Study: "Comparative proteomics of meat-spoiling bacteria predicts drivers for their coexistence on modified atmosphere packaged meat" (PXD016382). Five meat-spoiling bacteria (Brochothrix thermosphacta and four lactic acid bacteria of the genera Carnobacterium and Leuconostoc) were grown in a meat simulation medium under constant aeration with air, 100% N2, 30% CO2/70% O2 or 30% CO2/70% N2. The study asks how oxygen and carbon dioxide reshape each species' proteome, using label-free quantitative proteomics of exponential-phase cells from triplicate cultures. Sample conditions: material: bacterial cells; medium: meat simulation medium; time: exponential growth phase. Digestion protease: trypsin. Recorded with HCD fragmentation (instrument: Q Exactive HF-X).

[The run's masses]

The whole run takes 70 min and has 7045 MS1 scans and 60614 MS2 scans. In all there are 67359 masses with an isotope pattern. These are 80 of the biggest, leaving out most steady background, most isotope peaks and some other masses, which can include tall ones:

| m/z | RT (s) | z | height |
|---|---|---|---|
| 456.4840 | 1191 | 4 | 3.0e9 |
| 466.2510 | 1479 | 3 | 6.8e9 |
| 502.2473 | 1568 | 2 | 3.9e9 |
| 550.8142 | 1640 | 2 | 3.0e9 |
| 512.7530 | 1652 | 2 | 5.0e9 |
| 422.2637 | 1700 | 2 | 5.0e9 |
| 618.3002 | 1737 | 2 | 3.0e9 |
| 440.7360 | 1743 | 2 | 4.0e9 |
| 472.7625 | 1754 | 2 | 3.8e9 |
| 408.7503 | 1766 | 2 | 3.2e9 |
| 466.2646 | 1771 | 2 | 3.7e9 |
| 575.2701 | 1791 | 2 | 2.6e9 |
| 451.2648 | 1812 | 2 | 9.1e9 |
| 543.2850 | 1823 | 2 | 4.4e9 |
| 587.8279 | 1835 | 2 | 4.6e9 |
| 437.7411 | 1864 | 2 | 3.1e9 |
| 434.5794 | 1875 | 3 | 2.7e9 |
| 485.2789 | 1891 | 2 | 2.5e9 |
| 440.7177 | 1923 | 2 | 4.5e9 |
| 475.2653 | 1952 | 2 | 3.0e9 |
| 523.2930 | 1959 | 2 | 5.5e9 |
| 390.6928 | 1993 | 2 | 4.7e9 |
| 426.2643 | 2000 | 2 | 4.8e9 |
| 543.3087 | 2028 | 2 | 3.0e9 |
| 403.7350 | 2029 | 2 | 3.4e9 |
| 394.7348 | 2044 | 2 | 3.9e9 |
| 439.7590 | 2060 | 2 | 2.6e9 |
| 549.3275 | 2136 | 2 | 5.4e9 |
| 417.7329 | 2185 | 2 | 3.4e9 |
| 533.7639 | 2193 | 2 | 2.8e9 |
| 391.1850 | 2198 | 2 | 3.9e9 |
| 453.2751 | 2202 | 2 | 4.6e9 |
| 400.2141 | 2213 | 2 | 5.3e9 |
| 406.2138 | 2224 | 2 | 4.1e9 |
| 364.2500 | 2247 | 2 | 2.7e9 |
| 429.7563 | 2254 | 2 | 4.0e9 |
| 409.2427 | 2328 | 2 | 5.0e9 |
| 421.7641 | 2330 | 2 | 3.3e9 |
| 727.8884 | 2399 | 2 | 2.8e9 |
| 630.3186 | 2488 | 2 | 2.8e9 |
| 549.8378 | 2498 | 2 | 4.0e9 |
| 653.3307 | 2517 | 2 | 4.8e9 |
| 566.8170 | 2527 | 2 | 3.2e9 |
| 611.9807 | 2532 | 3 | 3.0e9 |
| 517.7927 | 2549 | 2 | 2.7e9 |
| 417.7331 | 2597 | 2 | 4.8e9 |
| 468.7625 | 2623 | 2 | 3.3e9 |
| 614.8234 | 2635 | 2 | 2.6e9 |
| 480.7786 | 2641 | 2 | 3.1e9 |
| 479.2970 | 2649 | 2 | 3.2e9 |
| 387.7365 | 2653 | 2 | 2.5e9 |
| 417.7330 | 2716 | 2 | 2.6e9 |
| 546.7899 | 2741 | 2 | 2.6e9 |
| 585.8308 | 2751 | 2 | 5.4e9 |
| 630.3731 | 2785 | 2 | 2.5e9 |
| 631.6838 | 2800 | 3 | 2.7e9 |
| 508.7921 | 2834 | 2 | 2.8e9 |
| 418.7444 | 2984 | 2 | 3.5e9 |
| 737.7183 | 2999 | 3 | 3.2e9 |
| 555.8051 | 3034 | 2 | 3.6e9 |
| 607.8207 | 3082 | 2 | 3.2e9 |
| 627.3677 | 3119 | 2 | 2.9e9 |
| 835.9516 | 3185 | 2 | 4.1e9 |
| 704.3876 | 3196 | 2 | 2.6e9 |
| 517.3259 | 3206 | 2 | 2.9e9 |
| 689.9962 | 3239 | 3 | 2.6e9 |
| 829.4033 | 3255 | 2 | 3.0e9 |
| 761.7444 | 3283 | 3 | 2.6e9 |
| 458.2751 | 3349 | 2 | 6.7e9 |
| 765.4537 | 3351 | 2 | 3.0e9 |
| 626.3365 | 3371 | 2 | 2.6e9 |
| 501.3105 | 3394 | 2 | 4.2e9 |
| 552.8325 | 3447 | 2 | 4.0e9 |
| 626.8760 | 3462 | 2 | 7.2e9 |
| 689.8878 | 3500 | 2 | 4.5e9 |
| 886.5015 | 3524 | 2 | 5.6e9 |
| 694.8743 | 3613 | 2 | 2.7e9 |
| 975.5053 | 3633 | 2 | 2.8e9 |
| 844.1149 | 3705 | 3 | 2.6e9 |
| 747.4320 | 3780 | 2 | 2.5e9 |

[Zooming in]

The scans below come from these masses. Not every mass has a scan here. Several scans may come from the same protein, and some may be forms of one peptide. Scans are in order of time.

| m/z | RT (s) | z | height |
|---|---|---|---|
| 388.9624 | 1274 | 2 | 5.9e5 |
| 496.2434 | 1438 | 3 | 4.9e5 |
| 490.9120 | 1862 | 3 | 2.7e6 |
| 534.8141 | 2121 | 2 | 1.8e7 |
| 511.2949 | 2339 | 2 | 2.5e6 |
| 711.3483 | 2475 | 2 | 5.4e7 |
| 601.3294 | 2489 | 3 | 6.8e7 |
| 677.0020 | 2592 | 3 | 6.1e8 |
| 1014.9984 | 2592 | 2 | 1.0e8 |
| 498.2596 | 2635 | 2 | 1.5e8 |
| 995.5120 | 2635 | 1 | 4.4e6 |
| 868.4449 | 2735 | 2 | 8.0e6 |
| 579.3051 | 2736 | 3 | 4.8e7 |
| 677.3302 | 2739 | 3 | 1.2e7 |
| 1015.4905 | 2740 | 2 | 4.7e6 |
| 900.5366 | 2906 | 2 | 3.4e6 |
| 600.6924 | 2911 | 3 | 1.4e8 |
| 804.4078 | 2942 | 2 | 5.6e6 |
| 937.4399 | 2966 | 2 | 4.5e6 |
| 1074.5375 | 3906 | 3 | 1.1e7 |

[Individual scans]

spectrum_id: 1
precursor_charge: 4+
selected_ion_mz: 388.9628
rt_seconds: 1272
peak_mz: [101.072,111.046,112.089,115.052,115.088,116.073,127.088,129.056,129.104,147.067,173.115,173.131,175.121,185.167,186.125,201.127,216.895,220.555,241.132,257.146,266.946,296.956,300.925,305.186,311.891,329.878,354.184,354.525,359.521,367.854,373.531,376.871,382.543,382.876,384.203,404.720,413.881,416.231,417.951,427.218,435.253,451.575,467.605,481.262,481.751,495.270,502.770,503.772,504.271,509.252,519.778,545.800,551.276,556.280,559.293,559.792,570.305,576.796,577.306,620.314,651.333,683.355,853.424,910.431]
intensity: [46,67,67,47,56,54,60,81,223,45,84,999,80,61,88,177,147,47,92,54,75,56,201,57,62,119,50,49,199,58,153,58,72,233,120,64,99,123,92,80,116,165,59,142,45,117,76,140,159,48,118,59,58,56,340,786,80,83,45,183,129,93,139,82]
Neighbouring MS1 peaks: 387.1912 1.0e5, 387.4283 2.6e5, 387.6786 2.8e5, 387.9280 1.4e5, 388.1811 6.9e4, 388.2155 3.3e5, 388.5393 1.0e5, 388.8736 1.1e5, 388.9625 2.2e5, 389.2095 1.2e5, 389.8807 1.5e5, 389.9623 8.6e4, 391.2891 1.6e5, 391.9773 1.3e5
Best hit: TVLSNK[Carbamidomethyl]PEQGHASK
Confidence in the match: 75%
Protein: Large ribosomal subunit protein uL3 (rplC, A0A9Q3SXV7), if the peptide is right
Fragment matches:
  305.186 y3
  853.424 y8
  427.218 y8^2
  519.778 y9^2
  576.796 y10^2
  620.314 y11^2
  413.881 y11^3
  451.575 y12^3
  201.127 b2
  129.104 y1-H2O
  481.262 y5-H2O
  241.132 y5-H2O^2
  651.333 b12-H2O^2
  173.131 a2
  101.072 Q immonium

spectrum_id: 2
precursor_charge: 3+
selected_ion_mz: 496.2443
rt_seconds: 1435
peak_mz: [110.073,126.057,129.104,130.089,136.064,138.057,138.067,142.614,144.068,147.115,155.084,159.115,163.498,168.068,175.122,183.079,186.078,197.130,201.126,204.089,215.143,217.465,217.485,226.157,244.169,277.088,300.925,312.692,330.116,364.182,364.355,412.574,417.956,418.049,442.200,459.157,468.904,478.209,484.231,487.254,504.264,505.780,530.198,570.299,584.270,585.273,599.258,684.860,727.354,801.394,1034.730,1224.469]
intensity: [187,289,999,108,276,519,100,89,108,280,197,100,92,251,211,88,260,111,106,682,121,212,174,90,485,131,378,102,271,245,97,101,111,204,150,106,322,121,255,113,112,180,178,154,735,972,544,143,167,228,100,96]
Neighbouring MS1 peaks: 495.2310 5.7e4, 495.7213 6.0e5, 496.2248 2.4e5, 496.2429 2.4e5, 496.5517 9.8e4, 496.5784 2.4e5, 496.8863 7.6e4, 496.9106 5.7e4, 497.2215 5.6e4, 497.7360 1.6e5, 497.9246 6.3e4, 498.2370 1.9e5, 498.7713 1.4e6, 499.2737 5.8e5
Best hit: EAM[Oxidation]EAVIKN[Deamidated]GHDR
Confidence in the match: 99%
Protein: Catabolite control protein A (ccpA, A0A9Q3SUY3)
Fragment matches:
  175.122 y1
  484.231 y4
  599.258 y5
  727.354 y6
  364.182 y6^2
  505.780 y9^2
  570.299 y10^2
  183.079 b2-H2O
  330.116 b3-H2O
  459.157 b4-H2O
  530.198 b5-H2O
  110.073 H immonium

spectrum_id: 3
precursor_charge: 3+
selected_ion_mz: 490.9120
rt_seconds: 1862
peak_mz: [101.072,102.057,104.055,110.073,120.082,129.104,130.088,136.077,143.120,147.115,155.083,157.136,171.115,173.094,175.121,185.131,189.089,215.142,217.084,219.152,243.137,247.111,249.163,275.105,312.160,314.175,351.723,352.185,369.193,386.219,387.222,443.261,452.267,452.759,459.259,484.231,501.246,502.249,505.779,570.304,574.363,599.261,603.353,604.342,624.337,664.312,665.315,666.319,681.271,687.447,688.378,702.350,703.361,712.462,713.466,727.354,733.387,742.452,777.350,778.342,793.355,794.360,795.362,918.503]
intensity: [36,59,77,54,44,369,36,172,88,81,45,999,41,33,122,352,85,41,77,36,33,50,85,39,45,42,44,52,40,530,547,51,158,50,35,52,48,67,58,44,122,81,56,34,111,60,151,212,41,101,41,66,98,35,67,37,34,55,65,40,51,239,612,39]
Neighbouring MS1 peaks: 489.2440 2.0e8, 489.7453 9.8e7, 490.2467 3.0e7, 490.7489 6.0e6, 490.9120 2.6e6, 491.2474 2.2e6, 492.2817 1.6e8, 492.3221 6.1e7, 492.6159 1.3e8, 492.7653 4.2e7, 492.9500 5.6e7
Relative to scan 2, the neutral mass is about 16.00 Da lighter. Shared peaks include scan 2's y1, y4, y5, y6, y9^2 and y10^2.
Best hit: EAMEAVIKN[Deamidated]GHDR
Confidence in the match: 55%
Protein: Catabolite control protein A (ccpA, A0A9Q3SUY3), if the peptide is right
Fragment matches:
  175.121 y1
  484.231 y4
  599.261 y5
  727.354 y6
  505.779 y9^2
  570.304 y10^2
  102.057 a1
  173.094 a2
  104.055 M immonium
  110.073 H immonium

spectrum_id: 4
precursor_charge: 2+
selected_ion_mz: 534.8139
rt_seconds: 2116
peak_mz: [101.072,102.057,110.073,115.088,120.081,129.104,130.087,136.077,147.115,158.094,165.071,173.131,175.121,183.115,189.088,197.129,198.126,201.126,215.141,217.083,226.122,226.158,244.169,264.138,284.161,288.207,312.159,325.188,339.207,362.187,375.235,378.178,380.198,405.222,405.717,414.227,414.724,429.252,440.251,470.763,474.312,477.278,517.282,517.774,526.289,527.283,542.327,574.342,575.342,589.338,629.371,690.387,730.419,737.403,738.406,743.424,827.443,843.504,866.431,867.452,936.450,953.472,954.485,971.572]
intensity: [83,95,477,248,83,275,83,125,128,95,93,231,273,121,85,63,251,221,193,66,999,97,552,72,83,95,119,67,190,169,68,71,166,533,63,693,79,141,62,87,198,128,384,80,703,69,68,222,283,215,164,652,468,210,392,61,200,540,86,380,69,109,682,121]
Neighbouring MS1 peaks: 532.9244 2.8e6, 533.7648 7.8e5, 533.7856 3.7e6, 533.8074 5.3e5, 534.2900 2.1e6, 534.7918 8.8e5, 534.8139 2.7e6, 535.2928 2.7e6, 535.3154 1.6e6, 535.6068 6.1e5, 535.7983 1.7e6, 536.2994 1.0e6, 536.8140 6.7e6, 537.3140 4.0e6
Best hit: PQITSIGQPK
Confidence in the match: 99%
Protein: Catabolite control protein A (ccpA, A0A9Q3SUY3)
Fragment matches:
  147.115 y1
  244.169 y2
  429.252 y4
  629.371 y6
  730.419 y7
  843.504 y8
  971.572 y9
  226.122 b2
  339.207 b3
  440.251 b4
  129.104 y1-H2O
  130.087 y1-NH3
  226.158 y2-H2O
  477.278 y9-H2O^2
  198.126 a2
  101.072 Q immonium

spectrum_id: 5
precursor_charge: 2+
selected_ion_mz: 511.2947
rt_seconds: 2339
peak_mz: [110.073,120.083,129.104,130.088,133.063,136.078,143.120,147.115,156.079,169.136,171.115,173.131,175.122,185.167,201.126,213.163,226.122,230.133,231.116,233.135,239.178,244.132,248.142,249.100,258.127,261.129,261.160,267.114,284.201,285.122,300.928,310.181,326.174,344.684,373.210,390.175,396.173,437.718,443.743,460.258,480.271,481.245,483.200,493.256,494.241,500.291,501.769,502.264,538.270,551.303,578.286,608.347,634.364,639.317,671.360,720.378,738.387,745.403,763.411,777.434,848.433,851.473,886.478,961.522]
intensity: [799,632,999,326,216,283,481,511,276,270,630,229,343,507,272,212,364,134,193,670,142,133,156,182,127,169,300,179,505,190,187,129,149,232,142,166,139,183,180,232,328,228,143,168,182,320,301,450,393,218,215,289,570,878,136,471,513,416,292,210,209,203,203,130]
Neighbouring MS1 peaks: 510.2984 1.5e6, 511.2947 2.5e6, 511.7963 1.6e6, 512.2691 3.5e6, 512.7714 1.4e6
Best hit: VAIVTGPVEH
Confidence in the match: 99%
Protein: Catabolite control protein A (ccpA, A0A9Q3SUY3)
Fragment matches:
  156.079 y1
  285.122 y2
  481.245 y4
  538.270 y5
  639.317 y6
  738.387 y7
  851.473 y8
  171.115 b2
  284.201 b3
  267.114 y2-H2O
  720.378 y7-H2O
  143.120 a2
  326.174 int(PVE)
  110.073 H immonium

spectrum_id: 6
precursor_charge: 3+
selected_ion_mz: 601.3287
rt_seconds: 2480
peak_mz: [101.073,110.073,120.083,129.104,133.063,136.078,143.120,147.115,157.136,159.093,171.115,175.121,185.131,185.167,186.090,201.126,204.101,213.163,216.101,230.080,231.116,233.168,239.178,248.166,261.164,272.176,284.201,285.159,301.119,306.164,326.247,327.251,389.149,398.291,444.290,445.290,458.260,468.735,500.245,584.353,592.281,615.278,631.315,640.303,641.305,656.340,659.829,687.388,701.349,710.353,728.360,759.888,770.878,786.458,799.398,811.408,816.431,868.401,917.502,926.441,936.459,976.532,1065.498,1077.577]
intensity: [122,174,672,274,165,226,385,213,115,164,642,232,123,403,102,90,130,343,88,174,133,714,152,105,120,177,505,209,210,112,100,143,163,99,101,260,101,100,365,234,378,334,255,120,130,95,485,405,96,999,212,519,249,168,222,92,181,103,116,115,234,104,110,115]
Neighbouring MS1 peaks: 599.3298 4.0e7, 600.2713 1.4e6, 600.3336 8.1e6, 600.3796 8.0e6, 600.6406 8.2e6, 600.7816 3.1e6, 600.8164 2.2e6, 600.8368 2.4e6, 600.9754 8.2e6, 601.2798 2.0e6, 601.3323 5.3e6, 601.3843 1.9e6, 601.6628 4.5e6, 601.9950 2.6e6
Compared with scan 5, this peptide measures about 780.39 Da heavier. Shared peaks include scan 5's b2 and b3. Moved by the same mass: that scan's y1 to 936.459 (y8 here), y2 to 1065.498 (y9 here).
Best hit: VAIVTGPVEHAIN[Deamidated]GMHR
Confidence in the match: 99%
Protein: Catabolite control protein A (ccpA, A0A9Q3SUY3)
Fragment matches:
  175.121 y1
  500.245 y4
  615.278 y5
  728.360 y6
  799.398 y7
  936.459 y8
  468.735 y8^2
  1065.498 y9
  631.315 y11^2
  659.829 y12^2
  710.353 y13^2
  759.888 y14^2
  816.431 y15^2
  171.115 b2
  284.201 b3
  701.349 y13-H2O^2
  143.120 a2
  157.136 int(AI-CO)
  185.131 int(AI)
  185.167 int(IV-CO)
  201.126 int(VT)
  213.163 int(IV)
  110.073 H immonium

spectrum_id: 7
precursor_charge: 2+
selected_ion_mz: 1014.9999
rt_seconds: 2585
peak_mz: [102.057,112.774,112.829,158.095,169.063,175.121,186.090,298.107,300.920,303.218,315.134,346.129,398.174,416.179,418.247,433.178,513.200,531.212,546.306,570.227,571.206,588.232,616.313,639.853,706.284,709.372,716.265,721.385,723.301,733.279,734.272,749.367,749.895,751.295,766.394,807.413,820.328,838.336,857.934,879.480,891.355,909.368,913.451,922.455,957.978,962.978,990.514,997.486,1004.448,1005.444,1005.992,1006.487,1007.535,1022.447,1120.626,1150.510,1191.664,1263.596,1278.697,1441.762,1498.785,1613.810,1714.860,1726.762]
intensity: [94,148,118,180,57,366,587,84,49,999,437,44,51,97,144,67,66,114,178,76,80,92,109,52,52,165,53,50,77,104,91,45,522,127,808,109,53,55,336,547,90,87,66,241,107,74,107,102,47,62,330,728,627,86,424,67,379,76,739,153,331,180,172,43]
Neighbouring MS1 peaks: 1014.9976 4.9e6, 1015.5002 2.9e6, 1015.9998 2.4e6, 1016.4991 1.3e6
Best hit: NAETDGYSALQLGYQDKR
Confidence in the match: 99%
Protein: Large ribosomal subunit protein uL3 (rplC, A0A9Q3SXV7)
Fragment matches:
  175.121 y1
  303.218 y2
  418.247 y3
  546.306 y4
  709.372 y5
  766.394 y6
  879.480 y7
  1007.535 y8
  1120.626 y9
  1191.664 y10
  1278.697 y11
  639.853 y11^2
  1441.762 y12
  721.385 y12^2
  1498.785 y13
  749.895 y13^2
  1613.810 y14
  807.413 y14^2
  1714.860 y15
  857.934 y15^2
  922.455 y16^2
  957.978 y17^2
  186.090 b2
  315.134 b3
  416.179 b4
  531.212 b5
  588.232 b6
  751.295 b7
  838.336 b8
  909.368 b9
  1022.447 b10
  1150.510 b11
  1263.596 b12
  749.367 y6-NH3
  990.514 y8-NH3
  913.451 y16-H2O^2
  169.063 b2-NH3
  298.107 b3-NH3
  398.174 b4-H2O
  513.200 b5-H2O
  570.227 b6-H2O
  571.206 b6-NH3
  734.272 b7-NH3
  820.328 b8-H2O
  891.355 b9-H2O
  1004.448 b10-H2O
  158.095 a2
  723.301 a7
  1005.992 prec-H2O^2
  1006.487 prec-NH3^2
  346.129 int(ETD)
  102.057 E immonium

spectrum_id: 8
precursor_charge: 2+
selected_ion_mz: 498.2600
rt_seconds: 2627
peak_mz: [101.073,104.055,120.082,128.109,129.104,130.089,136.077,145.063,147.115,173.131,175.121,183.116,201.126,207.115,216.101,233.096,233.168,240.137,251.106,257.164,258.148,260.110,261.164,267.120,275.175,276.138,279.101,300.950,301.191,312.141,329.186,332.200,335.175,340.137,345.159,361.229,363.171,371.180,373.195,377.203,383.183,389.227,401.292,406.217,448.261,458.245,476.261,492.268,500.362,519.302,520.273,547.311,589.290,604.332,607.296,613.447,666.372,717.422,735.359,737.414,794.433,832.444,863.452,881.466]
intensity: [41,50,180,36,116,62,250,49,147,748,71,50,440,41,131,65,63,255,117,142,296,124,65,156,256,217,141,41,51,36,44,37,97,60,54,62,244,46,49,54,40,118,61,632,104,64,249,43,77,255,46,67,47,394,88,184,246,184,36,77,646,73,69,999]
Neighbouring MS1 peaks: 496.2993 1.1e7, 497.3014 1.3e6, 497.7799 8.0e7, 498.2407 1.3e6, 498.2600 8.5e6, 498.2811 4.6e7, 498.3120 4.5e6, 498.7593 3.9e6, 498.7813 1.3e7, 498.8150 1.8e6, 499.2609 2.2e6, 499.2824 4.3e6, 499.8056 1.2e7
Best hit: YDIGAVAMR
Confidence in the match: 99%
Protein: Catabolite control protein A (ccpA, A0A9Q3SUY3)
Fragment matches:
  175.121 y1
  377.203 y3
  547.311 y5
  604.332 y6
  717.422 y7
  832.444 y8
  279.101 b2
  251.106 a2
  104.055 M immonium
  136.077 Y immonium
Probably co-isolated: ISGAFIMQK, 2+, precursor 497.78. Ions: y1 147.115, b2 201.126, b3 258.148, y2 275.175, b4 329.186, y3 406.217, y4 519.302, y5 666.372, y6 737.414, y7 794.433, y8 881.466

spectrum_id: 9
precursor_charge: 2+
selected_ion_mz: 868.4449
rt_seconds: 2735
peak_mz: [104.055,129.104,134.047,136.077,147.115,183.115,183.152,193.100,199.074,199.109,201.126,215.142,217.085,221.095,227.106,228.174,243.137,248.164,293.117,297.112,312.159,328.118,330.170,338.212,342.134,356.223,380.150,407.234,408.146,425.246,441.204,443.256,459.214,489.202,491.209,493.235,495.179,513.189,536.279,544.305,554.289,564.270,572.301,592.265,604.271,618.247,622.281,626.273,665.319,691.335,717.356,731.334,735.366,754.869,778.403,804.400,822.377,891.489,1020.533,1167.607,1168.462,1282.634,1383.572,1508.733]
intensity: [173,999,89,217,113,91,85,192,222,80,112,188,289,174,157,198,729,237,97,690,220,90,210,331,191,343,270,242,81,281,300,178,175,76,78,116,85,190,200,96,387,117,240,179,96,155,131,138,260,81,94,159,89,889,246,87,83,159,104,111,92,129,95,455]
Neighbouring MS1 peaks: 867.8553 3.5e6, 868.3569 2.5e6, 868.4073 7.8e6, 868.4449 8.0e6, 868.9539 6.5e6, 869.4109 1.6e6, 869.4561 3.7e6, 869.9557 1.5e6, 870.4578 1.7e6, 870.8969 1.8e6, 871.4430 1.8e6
Best hit: KVPEDFEIITSNDTK
Confidence in the match: 90%
Protein: Catabolite control protein A (ccpA, A0A9Q3SUY3)
Fragment matches:
  147.115 y1
  248.164 y2
  564.270 y5
  665.319 y6
  778.403 y7
  891.489 y8
  1020.533 y9
  1167.607 y10
  1282.634 y11
  1508.733 y13
  754.869 y13^2
  804.400 y14^2
  228.174 b2
  129.104 y1-H2O
  338.212 int(EII-H2O)
  342.134 int(PED)
  356.223 int(EII)
  441.204 int(VPED)
  489.202 int(PEDF)
  618.247 int(PEDFE)
  731.334 int(PEDFEI)

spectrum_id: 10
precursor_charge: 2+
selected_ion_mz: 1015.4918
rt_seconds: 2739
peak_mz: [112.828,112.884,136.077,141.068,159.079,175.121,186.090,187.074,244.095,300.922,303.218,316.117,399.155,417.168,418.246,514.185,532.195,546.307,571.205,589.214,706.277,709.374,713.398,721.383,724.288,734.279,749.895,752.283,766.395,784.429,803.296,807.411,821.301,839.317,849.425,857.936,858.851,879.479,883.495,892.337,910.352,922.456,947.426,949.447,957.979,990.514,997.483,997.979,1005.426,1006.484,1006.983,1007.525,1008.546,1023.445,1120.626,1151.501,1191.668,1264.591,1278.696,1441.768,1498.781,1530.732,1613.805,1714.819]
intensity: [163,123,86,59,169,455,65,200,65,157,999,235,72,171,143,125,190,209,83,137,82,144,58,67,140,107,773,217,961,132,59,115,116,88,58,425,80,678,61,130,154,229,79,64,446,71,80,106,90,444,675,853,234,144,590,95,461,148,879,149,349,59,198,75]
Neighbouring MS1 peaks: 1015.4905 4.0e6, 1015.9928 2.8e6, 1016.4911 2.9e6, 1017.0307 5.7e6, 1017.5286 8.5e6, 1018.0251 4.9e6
Compared with scan 7, this peptide measures about 0.98 Da heavier. Shared peaks include scan 7's y12^2, y13, y13^2, y14, y14^2, y15^2, y16^2 and y17^2. Shifted by that mass: that scan's b2 to 187.074, b3 to 316.117, b4 to 417.168, b5 to 532.195, b6 to 589.214.
Best hit: N[Deamidated]AETDGYSALQLGYQDKR
Confidence in the match: 99%
Protein: Large ribosomal subunit protein uL3 (rplC, A0A9Q3SXV7)
Fragment matches:
  175.121 y1
  303.218 y2
  418.246 y3
  546.307 y4
  709.374 y5
  766.395 y6
  879.479 y7
  1120.626 y9
  1191.668 y10
  1278.696 y11
  1441.768 y12
  721.383 y12^2
  1498.781 y13
  749.895 y13^2
  1613.805 y14
  807.411 y14^2
  857.936 y15^2
  922.456 y16^2
  957.979 y17^2
  187.074 b2
  316.117 b3
  417.168 b4
  532.195 b5
  589.214 b6
  752.283 b7
  839.317 b8
  910.352 b9
  1023.445 b10
  1151.501 b11
  1264.591 b12
  990.514 y8-NH3
  849.425 y15-NH3^2
  399.155 b4-H2O
  514.185 b5-H2O
  571.205 b6-H2O
  734.279 b7-H2O
  821.301 b8-H2O
  892.337 b9-H2O
  1005.426 b10-H2O
  159.079 a2
  724.288 a7
  1006.484 prec-H2O^2
  1006.983 prec-NH3^2
  244.095 int(QD)
  136.077 Y immonium

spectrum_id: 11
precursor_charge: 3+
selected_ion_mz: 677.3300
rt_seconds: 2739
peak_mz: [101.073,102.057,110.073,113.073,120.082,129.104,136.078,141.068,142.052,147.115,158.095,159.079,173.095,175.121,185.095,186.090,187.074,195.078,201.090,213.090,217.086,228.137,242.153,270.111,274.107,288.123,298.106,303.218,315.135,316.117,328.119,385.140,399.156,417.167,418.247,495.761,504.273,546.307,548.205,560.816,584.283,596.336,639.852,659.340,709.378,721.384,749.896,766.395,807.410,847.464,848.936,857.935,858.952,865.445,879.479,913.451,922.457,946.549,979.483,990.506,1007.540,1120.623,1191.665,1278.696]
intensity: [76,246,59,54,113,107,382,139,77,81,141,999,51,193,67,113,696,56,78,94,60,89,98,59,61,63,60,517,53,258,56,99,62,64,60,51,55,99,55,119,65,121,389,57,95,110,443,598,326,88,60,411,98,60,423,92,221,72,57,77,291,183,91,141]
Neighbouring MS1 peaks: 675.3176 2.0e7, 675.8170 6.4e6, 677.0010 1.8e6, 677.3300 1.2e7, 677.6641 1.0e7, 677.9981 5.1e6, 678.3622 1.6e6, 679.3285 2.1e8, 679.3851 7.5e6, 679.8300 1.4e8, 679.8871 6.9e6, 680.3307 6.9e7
Same neutral mass as scan 10, in a different charge state and at about the same time. Recurring here: scan 10's y9, y10, y11, y12^2, y13^2, y14^2, y15^2 and y16^2.
Best hit: N[Deamidated]AETDGYSALQLGYQDKR
Confidence in the match: 98%
Protein: Large ribosomal subunit protein uL3 (rplC, A0A9Q3SXV7)
Fragment matches:
  175.121 y1
  303.218 y2
  418.247 y3
  546.307 y4
  709.378 y5
  766.395 y6
  879.479 y7
  1007.540 y8
  504.273 y8^2
  1120.623 y9
  560.816 y9^2
  1191.665 y10
  596.336 y10^2
  1278.696 y11
  639.852 y11^2
  721.384 y12^2
  749.896 y13^2
  807.410 y14^2
  857.935 y15^2
  922.457 y16^2
  187.074 b2
  316.117 b3
  417.167 b4
  158.095 y1-NH3
  990.506 y8-NH3
  495.761 y8-NH3^2
  848.936 y15-H2O^2
  913.451 y16-H2O^2
  298.106 b3-H2O
  399.156 b4-H2O
  159.079 a2
  288.123 a3
  173.095 int(AE-CO)
  201.090 int(AE)
  217.086 int(TD)
  242.153 int(LQ)
  274.107 int(TDG)
  101.073 Q immonium
  102.057 E immonium
  136.078 Y immonium

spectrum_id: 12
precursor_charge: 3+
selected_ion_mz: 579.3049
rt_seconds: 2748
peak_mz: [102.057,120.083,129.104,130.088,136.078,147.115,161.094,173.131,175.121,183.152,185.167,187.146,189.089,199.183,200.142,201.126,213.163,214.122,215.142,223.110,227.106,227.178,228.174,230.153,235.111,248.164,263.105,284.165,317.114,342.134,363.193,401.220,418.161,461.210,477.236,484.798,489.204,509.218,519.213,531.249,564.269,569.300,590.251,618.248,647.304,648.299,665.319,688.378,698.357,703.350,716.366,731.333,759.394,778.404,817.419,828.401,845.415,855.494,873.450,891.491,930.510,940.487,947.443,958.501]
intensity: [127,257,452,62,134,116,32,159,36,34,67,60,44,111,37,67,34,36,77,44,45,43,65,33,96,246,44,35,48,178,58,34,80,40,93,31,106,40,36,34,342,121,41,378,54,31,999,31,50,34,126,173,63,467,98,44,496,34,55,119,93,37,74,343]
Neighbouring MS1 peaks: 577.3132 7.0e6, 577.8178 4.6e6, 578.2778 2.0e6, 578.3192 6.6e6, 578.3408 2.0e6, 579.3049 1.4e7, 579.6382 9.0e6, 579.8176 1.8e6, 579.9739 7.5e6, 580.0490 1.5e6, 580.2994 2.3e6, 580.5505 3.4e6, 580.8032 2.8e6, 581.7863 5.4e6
Same neutral mass as scan 9, in a different charge state and at about the same time. Recurring here: scan 9's b2, y1, y2, y5, y6, y7 and y8.
Best hit: KVPEDFEIITSNDTK
Confidence in the match: 99%
Protein: Catabolite control protein A (ccpA, A0A9Q3SUY3)
Fragment matches:
  147.115 y1
  248.164 y2
  363.193 y3
  477.236 y4
  564.269 y5
  665.319 y6
  778.404 y7
  891.491 y8
  228.174 b2
  569.300 b5
  716.366 b6
  845.415 b7
  958.501 b8
  129.104 y1-H2O
  130.088 y1-NH3
  230.153 y2-H2O
  647.304 y6-H2O
  698.357 b6-H2O
  940.487 b8-H2O
  688.378 a6
  817.419 a7
  930.510 a8
  161.094 int(TS-CO)
  187.146 int(IT-CO)
  189.089 int(TS)
  199.183 int(II-CO)
  215.142 int(IT)
  227.106 int(PE)
  227.178 int(II)
  235.111 int(DF-CO)
  263.105 int(DF)
  317.114 int(SND)
  342.134 int(PED)
  418.161 int(TSND)
  489.204 int(PEDF)
  618.248 int(PEDFE)
  731.333 int(PEDFEI)
  102.057 E immonium
  120.083 F immonium

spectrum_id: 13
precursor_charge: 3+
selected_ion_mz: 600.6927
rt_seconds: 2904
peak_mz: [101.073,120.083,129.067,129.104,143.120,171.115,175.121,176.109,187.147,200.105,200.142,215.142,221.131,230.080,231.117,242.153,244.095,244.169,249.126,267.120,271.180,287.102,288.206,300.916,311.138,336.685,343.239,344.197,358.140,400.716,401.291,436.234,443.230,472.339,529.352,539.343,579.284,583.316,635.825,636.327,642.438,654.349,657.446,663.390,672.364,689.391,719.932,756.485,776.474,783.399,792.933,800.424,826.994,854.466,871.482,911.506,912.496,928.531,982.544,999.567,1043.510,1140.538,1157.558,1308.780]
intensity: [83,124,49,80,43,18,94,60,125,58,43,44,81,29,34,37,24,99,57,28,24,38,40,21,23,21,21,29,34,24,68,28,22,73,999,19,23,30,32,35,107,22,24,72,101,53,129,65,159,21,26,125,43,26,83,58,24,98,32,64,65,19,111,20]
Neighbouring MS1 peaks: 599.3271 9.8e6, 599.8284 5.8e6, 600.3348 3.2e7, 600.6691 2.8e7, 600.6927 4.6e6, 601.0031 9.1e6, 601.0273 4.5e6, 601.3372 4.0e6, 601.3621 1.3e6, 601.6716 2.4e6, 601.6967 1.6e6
Best hit: FTIITRPQITSIGQPK
Confidence in the match: 90%
Protein: Catabolite control protein A (ccpA, A0A9Q3SUY3)
Fragment matches:
  244.169 y2
  663.390 y12^2
  719.932 y13^2
  776.474 y14^2
  826.994 y15^2
  249.126 b2
  129.104 y1-H2O
  231.117 b2-H2O
  221.131 a2
  101.073 Q immonium
  120.083 F immonium
Probably co-isolated: KTLEEAQAGDNIGALLR, 3+, precursor 600.34. Ions: y1 175.121, y2 288.206, b3 343.239, y3 401.291, y5 529.352, y6 642.438, b6 672.364, y7 756.485, b7 800.424, y9 928.531, y10 999.567, b10 1043.510, b11 1157.558

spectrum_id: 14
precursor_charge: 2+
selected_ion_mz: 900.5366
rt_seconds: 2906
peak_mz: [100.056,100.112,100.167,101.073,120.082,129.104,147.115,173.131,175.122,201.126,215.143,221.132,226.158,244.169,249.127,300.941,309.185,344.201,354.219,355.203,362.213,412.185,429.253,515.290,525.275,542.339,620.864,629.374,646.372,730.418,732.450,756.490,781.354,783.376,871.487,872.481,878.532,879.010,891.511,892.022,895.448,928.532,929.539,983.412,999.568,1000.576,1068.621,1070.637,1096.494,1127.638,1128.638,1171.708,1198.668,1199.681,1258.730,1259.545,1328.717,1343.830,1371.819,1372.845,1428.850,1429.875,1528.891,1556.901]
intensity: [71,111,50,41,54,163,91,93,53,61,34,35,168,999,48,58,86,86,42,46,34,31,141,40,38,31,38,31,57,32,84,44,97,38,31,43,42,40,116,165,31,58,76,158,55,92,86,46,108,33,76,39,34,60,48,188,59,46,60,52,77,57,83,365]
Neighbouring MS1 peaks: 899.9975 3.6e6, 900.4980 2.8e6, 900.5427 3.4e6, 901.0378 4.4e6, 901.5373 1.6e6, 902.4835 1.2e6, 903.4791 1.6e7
Relative to scan 4, the neutral mass is about 731.45 Da heavier. Recurring here: scan 4's y1, y2, y4, y6 and y7. Moved by the same mass: that scan's b4 to 1171.708 (b10 here).
Best hit: FTIITRPQITSIGQPK
Confidence in the match: 99%
Protein: Catabolite control protein A (ccpA, A0A9Q3SUY3)
Fragment matches:
  147.115 y1
  244.169 y2
  429.253 y4
  542.339 y5
  629.374 y6
  730.418 y7
  1068.621 y10
  249.127 b2
  362.213 b3
  732.450 b6
  1171.708 b10
  1258.730 b11
  1371.819 b12
  1428.850 b13
  1556.901 b14
  129.104 y1-H2O
  226.158 y2-H2O
  354.219 y3-H2O
  355.203 y3-NH3
  344.201 b3-H2O
  620.864 b11-H2O^2
  221.132 a2
  1343.830 a12
  892.022 prec-NH3^2
  173.131 int(SI-CO)
  201.126 int(SI)
  215.143 int(TI)
  101.073 Q immonium
  120.082 F immonium
Probably co-isolated: KTLEEAQAGDNIGALLR, 2+, precursor 899.99. Ions: y1 175.122, y9 928.532, y10 999.568, y11 1127.638, y12 1198.668

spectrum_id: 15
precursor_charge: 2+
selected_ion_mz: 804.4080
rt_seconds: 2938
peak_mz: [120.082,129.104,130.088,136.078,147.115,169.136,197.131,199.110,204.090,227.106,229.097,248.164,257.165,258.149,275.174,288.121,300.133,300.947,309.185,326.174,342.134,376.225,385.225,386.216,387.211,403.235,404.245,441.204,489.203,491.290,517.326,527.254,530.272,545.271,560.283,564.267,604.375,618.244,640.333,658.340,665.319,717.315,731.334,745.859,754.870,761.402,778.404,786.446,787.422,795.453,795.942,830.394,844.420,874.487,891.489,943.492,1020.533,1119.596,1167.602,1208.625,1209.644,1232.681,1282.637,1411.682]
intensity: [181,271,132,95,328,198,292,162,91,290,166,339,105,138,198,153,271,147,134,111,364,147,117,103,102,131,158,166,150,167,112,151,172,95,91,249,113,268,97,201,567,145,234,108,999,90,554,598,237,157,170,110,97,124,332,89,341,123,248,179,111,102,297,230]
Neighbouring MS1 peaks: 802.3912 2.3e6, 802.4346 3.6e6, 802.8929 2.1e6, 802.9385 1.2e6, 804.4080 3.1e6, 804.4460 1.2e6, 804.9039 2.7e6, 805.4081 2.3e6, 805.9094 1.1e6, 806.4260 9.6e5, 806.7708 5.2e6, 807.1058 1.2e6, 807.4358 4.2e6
Relative to scan 9, this peptide measures about 128.07 Da lighter. Recurring here: that scan's y5, y6, y7, y8, y9, y10, y11 and y13^2.
Best hit: VPEDFEIITSNDTK
Confidence in the match: 99%
Protein: Catabolite control protein A (ccpA, A0A9Q3SUY3)
Fragment matches:
  147.115 y1
  248.164 y2
  564.267 y5
  665.319 y6
  778.404 y7
  891.489 y8
  1020.533 y9
  1167.602 y10
  1282.637 y11
  1411.682 y12
  754.870 y13^2
  197.131 b2
  326.174 b3
  441.204 b4
  717.315 b6
  943.492 b8
  129.104 y1-H2O
  130.088 y1-NH3
  745.859 y13-H2O^2
  169.136 a2
  199.110 int(PE-CO)
  227.106 int(PE)
  342.134 int(PED)
  489.203 int(PEDF)
  618.244 int(PEDFE)
  731.334 int(PEDFEI)
  120.082 F immonium
Probably co-isolated: NRYDVLISSALTQK, 2+, precursor 804.45. Ions: y2 275.174, y3 376.225, b6 761.402, b7 874.487, b10 1119.596, b11 1232.681

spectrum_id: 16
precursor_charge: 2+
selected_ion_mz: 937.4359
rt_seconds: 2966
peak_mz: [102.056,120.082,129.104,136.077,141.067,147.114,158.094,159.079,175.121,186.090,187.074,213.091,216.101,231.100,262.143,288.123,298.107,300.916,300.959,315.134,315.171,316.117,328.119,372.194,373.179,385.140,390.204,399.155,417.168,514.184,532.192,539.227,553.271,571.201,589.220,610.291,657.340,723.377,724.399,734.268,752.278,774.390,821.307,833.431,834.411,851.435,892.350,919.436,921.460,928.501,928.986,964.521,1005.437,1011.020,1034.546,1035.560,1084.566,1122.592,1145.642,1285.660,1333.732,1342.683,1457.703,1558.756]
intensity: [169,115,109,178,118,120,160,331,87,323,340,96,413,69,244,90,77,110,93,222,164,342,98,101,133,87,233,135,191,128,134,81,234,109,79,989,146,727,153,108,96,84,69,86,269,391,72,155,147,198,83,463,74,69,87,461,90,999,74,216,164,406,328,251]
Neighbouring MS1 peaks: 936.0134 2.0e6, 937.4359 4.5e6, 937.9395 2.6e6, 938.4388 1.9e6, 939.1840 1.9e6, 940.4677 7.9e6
Relative to scan 11, the neutral mass is about 156.11 Da lighter. Recurring here: scan 11's b2, b3 and b4. Moved by the same mass: that scan's y3 to 262.143 (y2 here), y4 to 390.204 (y3 here), y5 to 553.271 (y4 here), y6 to 610.291 (y5 here), y7 to 723.377 (y6 here).
Best hit: N[Deamidated]AETDGYSALQLGYQDK
Confidence in the match: 99%
Protein: Large ribosomal subunit protein uL3 (rplC, A0A9Q3SXV7)
Fragment matches:
  147.114 y1
  262.143 y2
  390.204 y3
  553.271 y4
  610.291 y5
  723.377 y6
  851.435 y7
  964.521 y8
  1035.560 y9
  1122.592 y10
  1285.660 y11
  1342.683 y12
  1457.703 y13
  1558.756 y14
  187.074 b2
  316.117 b3
  417.168 b4
  532.192 b5
  589.220 b6
  752.278 b7
  129.104 y1-H2O
  372.194 y3-H2O
  373.179 y3-NH3
  833.431 y7-H2O
  834.411 y7-NH3
  298.107 b3-H2O
  399.155 b4-H2O
  514.184 b5-H2O
  571.201 b6-H2O
  734.268 b7-H2O
  821.307 b8-H2O
  892.350 b9-H2O
  1005.437 b10-H2O
  159.079 a2
  288.123 a3
  213.091 int(ET-H2O)
  231.100 int(ET)
  102.056 E immonium
  136.077 Y immonium

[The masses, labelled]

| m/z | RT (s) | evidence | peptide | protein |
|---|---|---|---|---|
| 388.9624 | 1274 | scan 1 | TVLSNK[Carbamidomethyl]PEQGHASK (uncertain) | rplC, if the peptide is right |
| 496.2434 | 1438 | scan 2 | EAM[Oxidation]EAVIKN[Deamidated]GHDR | ccpA |
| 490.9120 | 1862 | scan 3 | EAMEAVIKN[Deamidated]GHDR (uncertain) | ccpA, if the peptide is right |
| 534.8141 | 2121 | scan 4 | PQITSIGQPK | ccpA |
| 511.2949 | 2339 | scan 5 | VAIVTGPVEH | ccpA |
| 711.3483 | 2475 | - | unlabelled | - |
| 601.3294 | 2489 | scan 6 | VAIVTGPVEHAIN[Deamidated]GMHR | ccpA |
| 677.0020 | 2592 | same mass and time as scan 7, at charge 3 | NAETDGYSALQLGYQDKR | rplC |
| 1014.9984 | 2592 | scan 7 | NAETDGYSALQLGYQDKR | rplC |
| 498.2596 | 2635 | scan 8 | YDIGAVAMR | ccpA |
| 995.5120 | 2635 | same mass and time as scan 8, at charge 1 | YDIGAVAMR | ccpA |
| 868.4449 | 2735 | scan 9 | KVPEDFEIITSNDTK | ccpA |
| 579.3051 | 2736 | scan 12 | KVPEDFEIITSNDTK | ccpA |
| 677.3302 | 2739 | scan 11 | N[Deamidated]AETDGYSALQLGYQDKR | rplC |
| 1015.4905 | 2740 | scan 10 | N[Deamidated]AETDGYSALQLGYQDKR | rplC |
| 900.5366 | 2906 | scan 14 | FTIITRPQITSIGQPK | ccpA |
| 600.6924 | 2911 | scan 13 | FTIITRPQITSIGQPK | ccpA |
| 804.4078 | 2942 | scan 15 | VPEDFEIITSNDTK | ccpA |
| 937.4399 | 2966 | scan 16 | N[Deamidated]AETDGYSALQLGYQDK | rplC |
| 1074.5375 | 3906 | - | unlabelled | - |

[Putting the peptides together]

- Scans 2, 4, 5, 6, 8, 9, 12, 13, 14 and 15: 8 peptides of Catabolite control protein A (ccpA, A0A9Q3SUY3). These scans cover residues 171-200 and 266-305 of its 335 residues. Scan 3 may belong here too.
- Scans 7, 10, 11 and 16: 2 peptides of Large ribosomal subunit protein uL3 (rplC, A0A9Q3SXV7). These scans cover residues 40-57 of its 227 residues. Scan 1 may belong here too.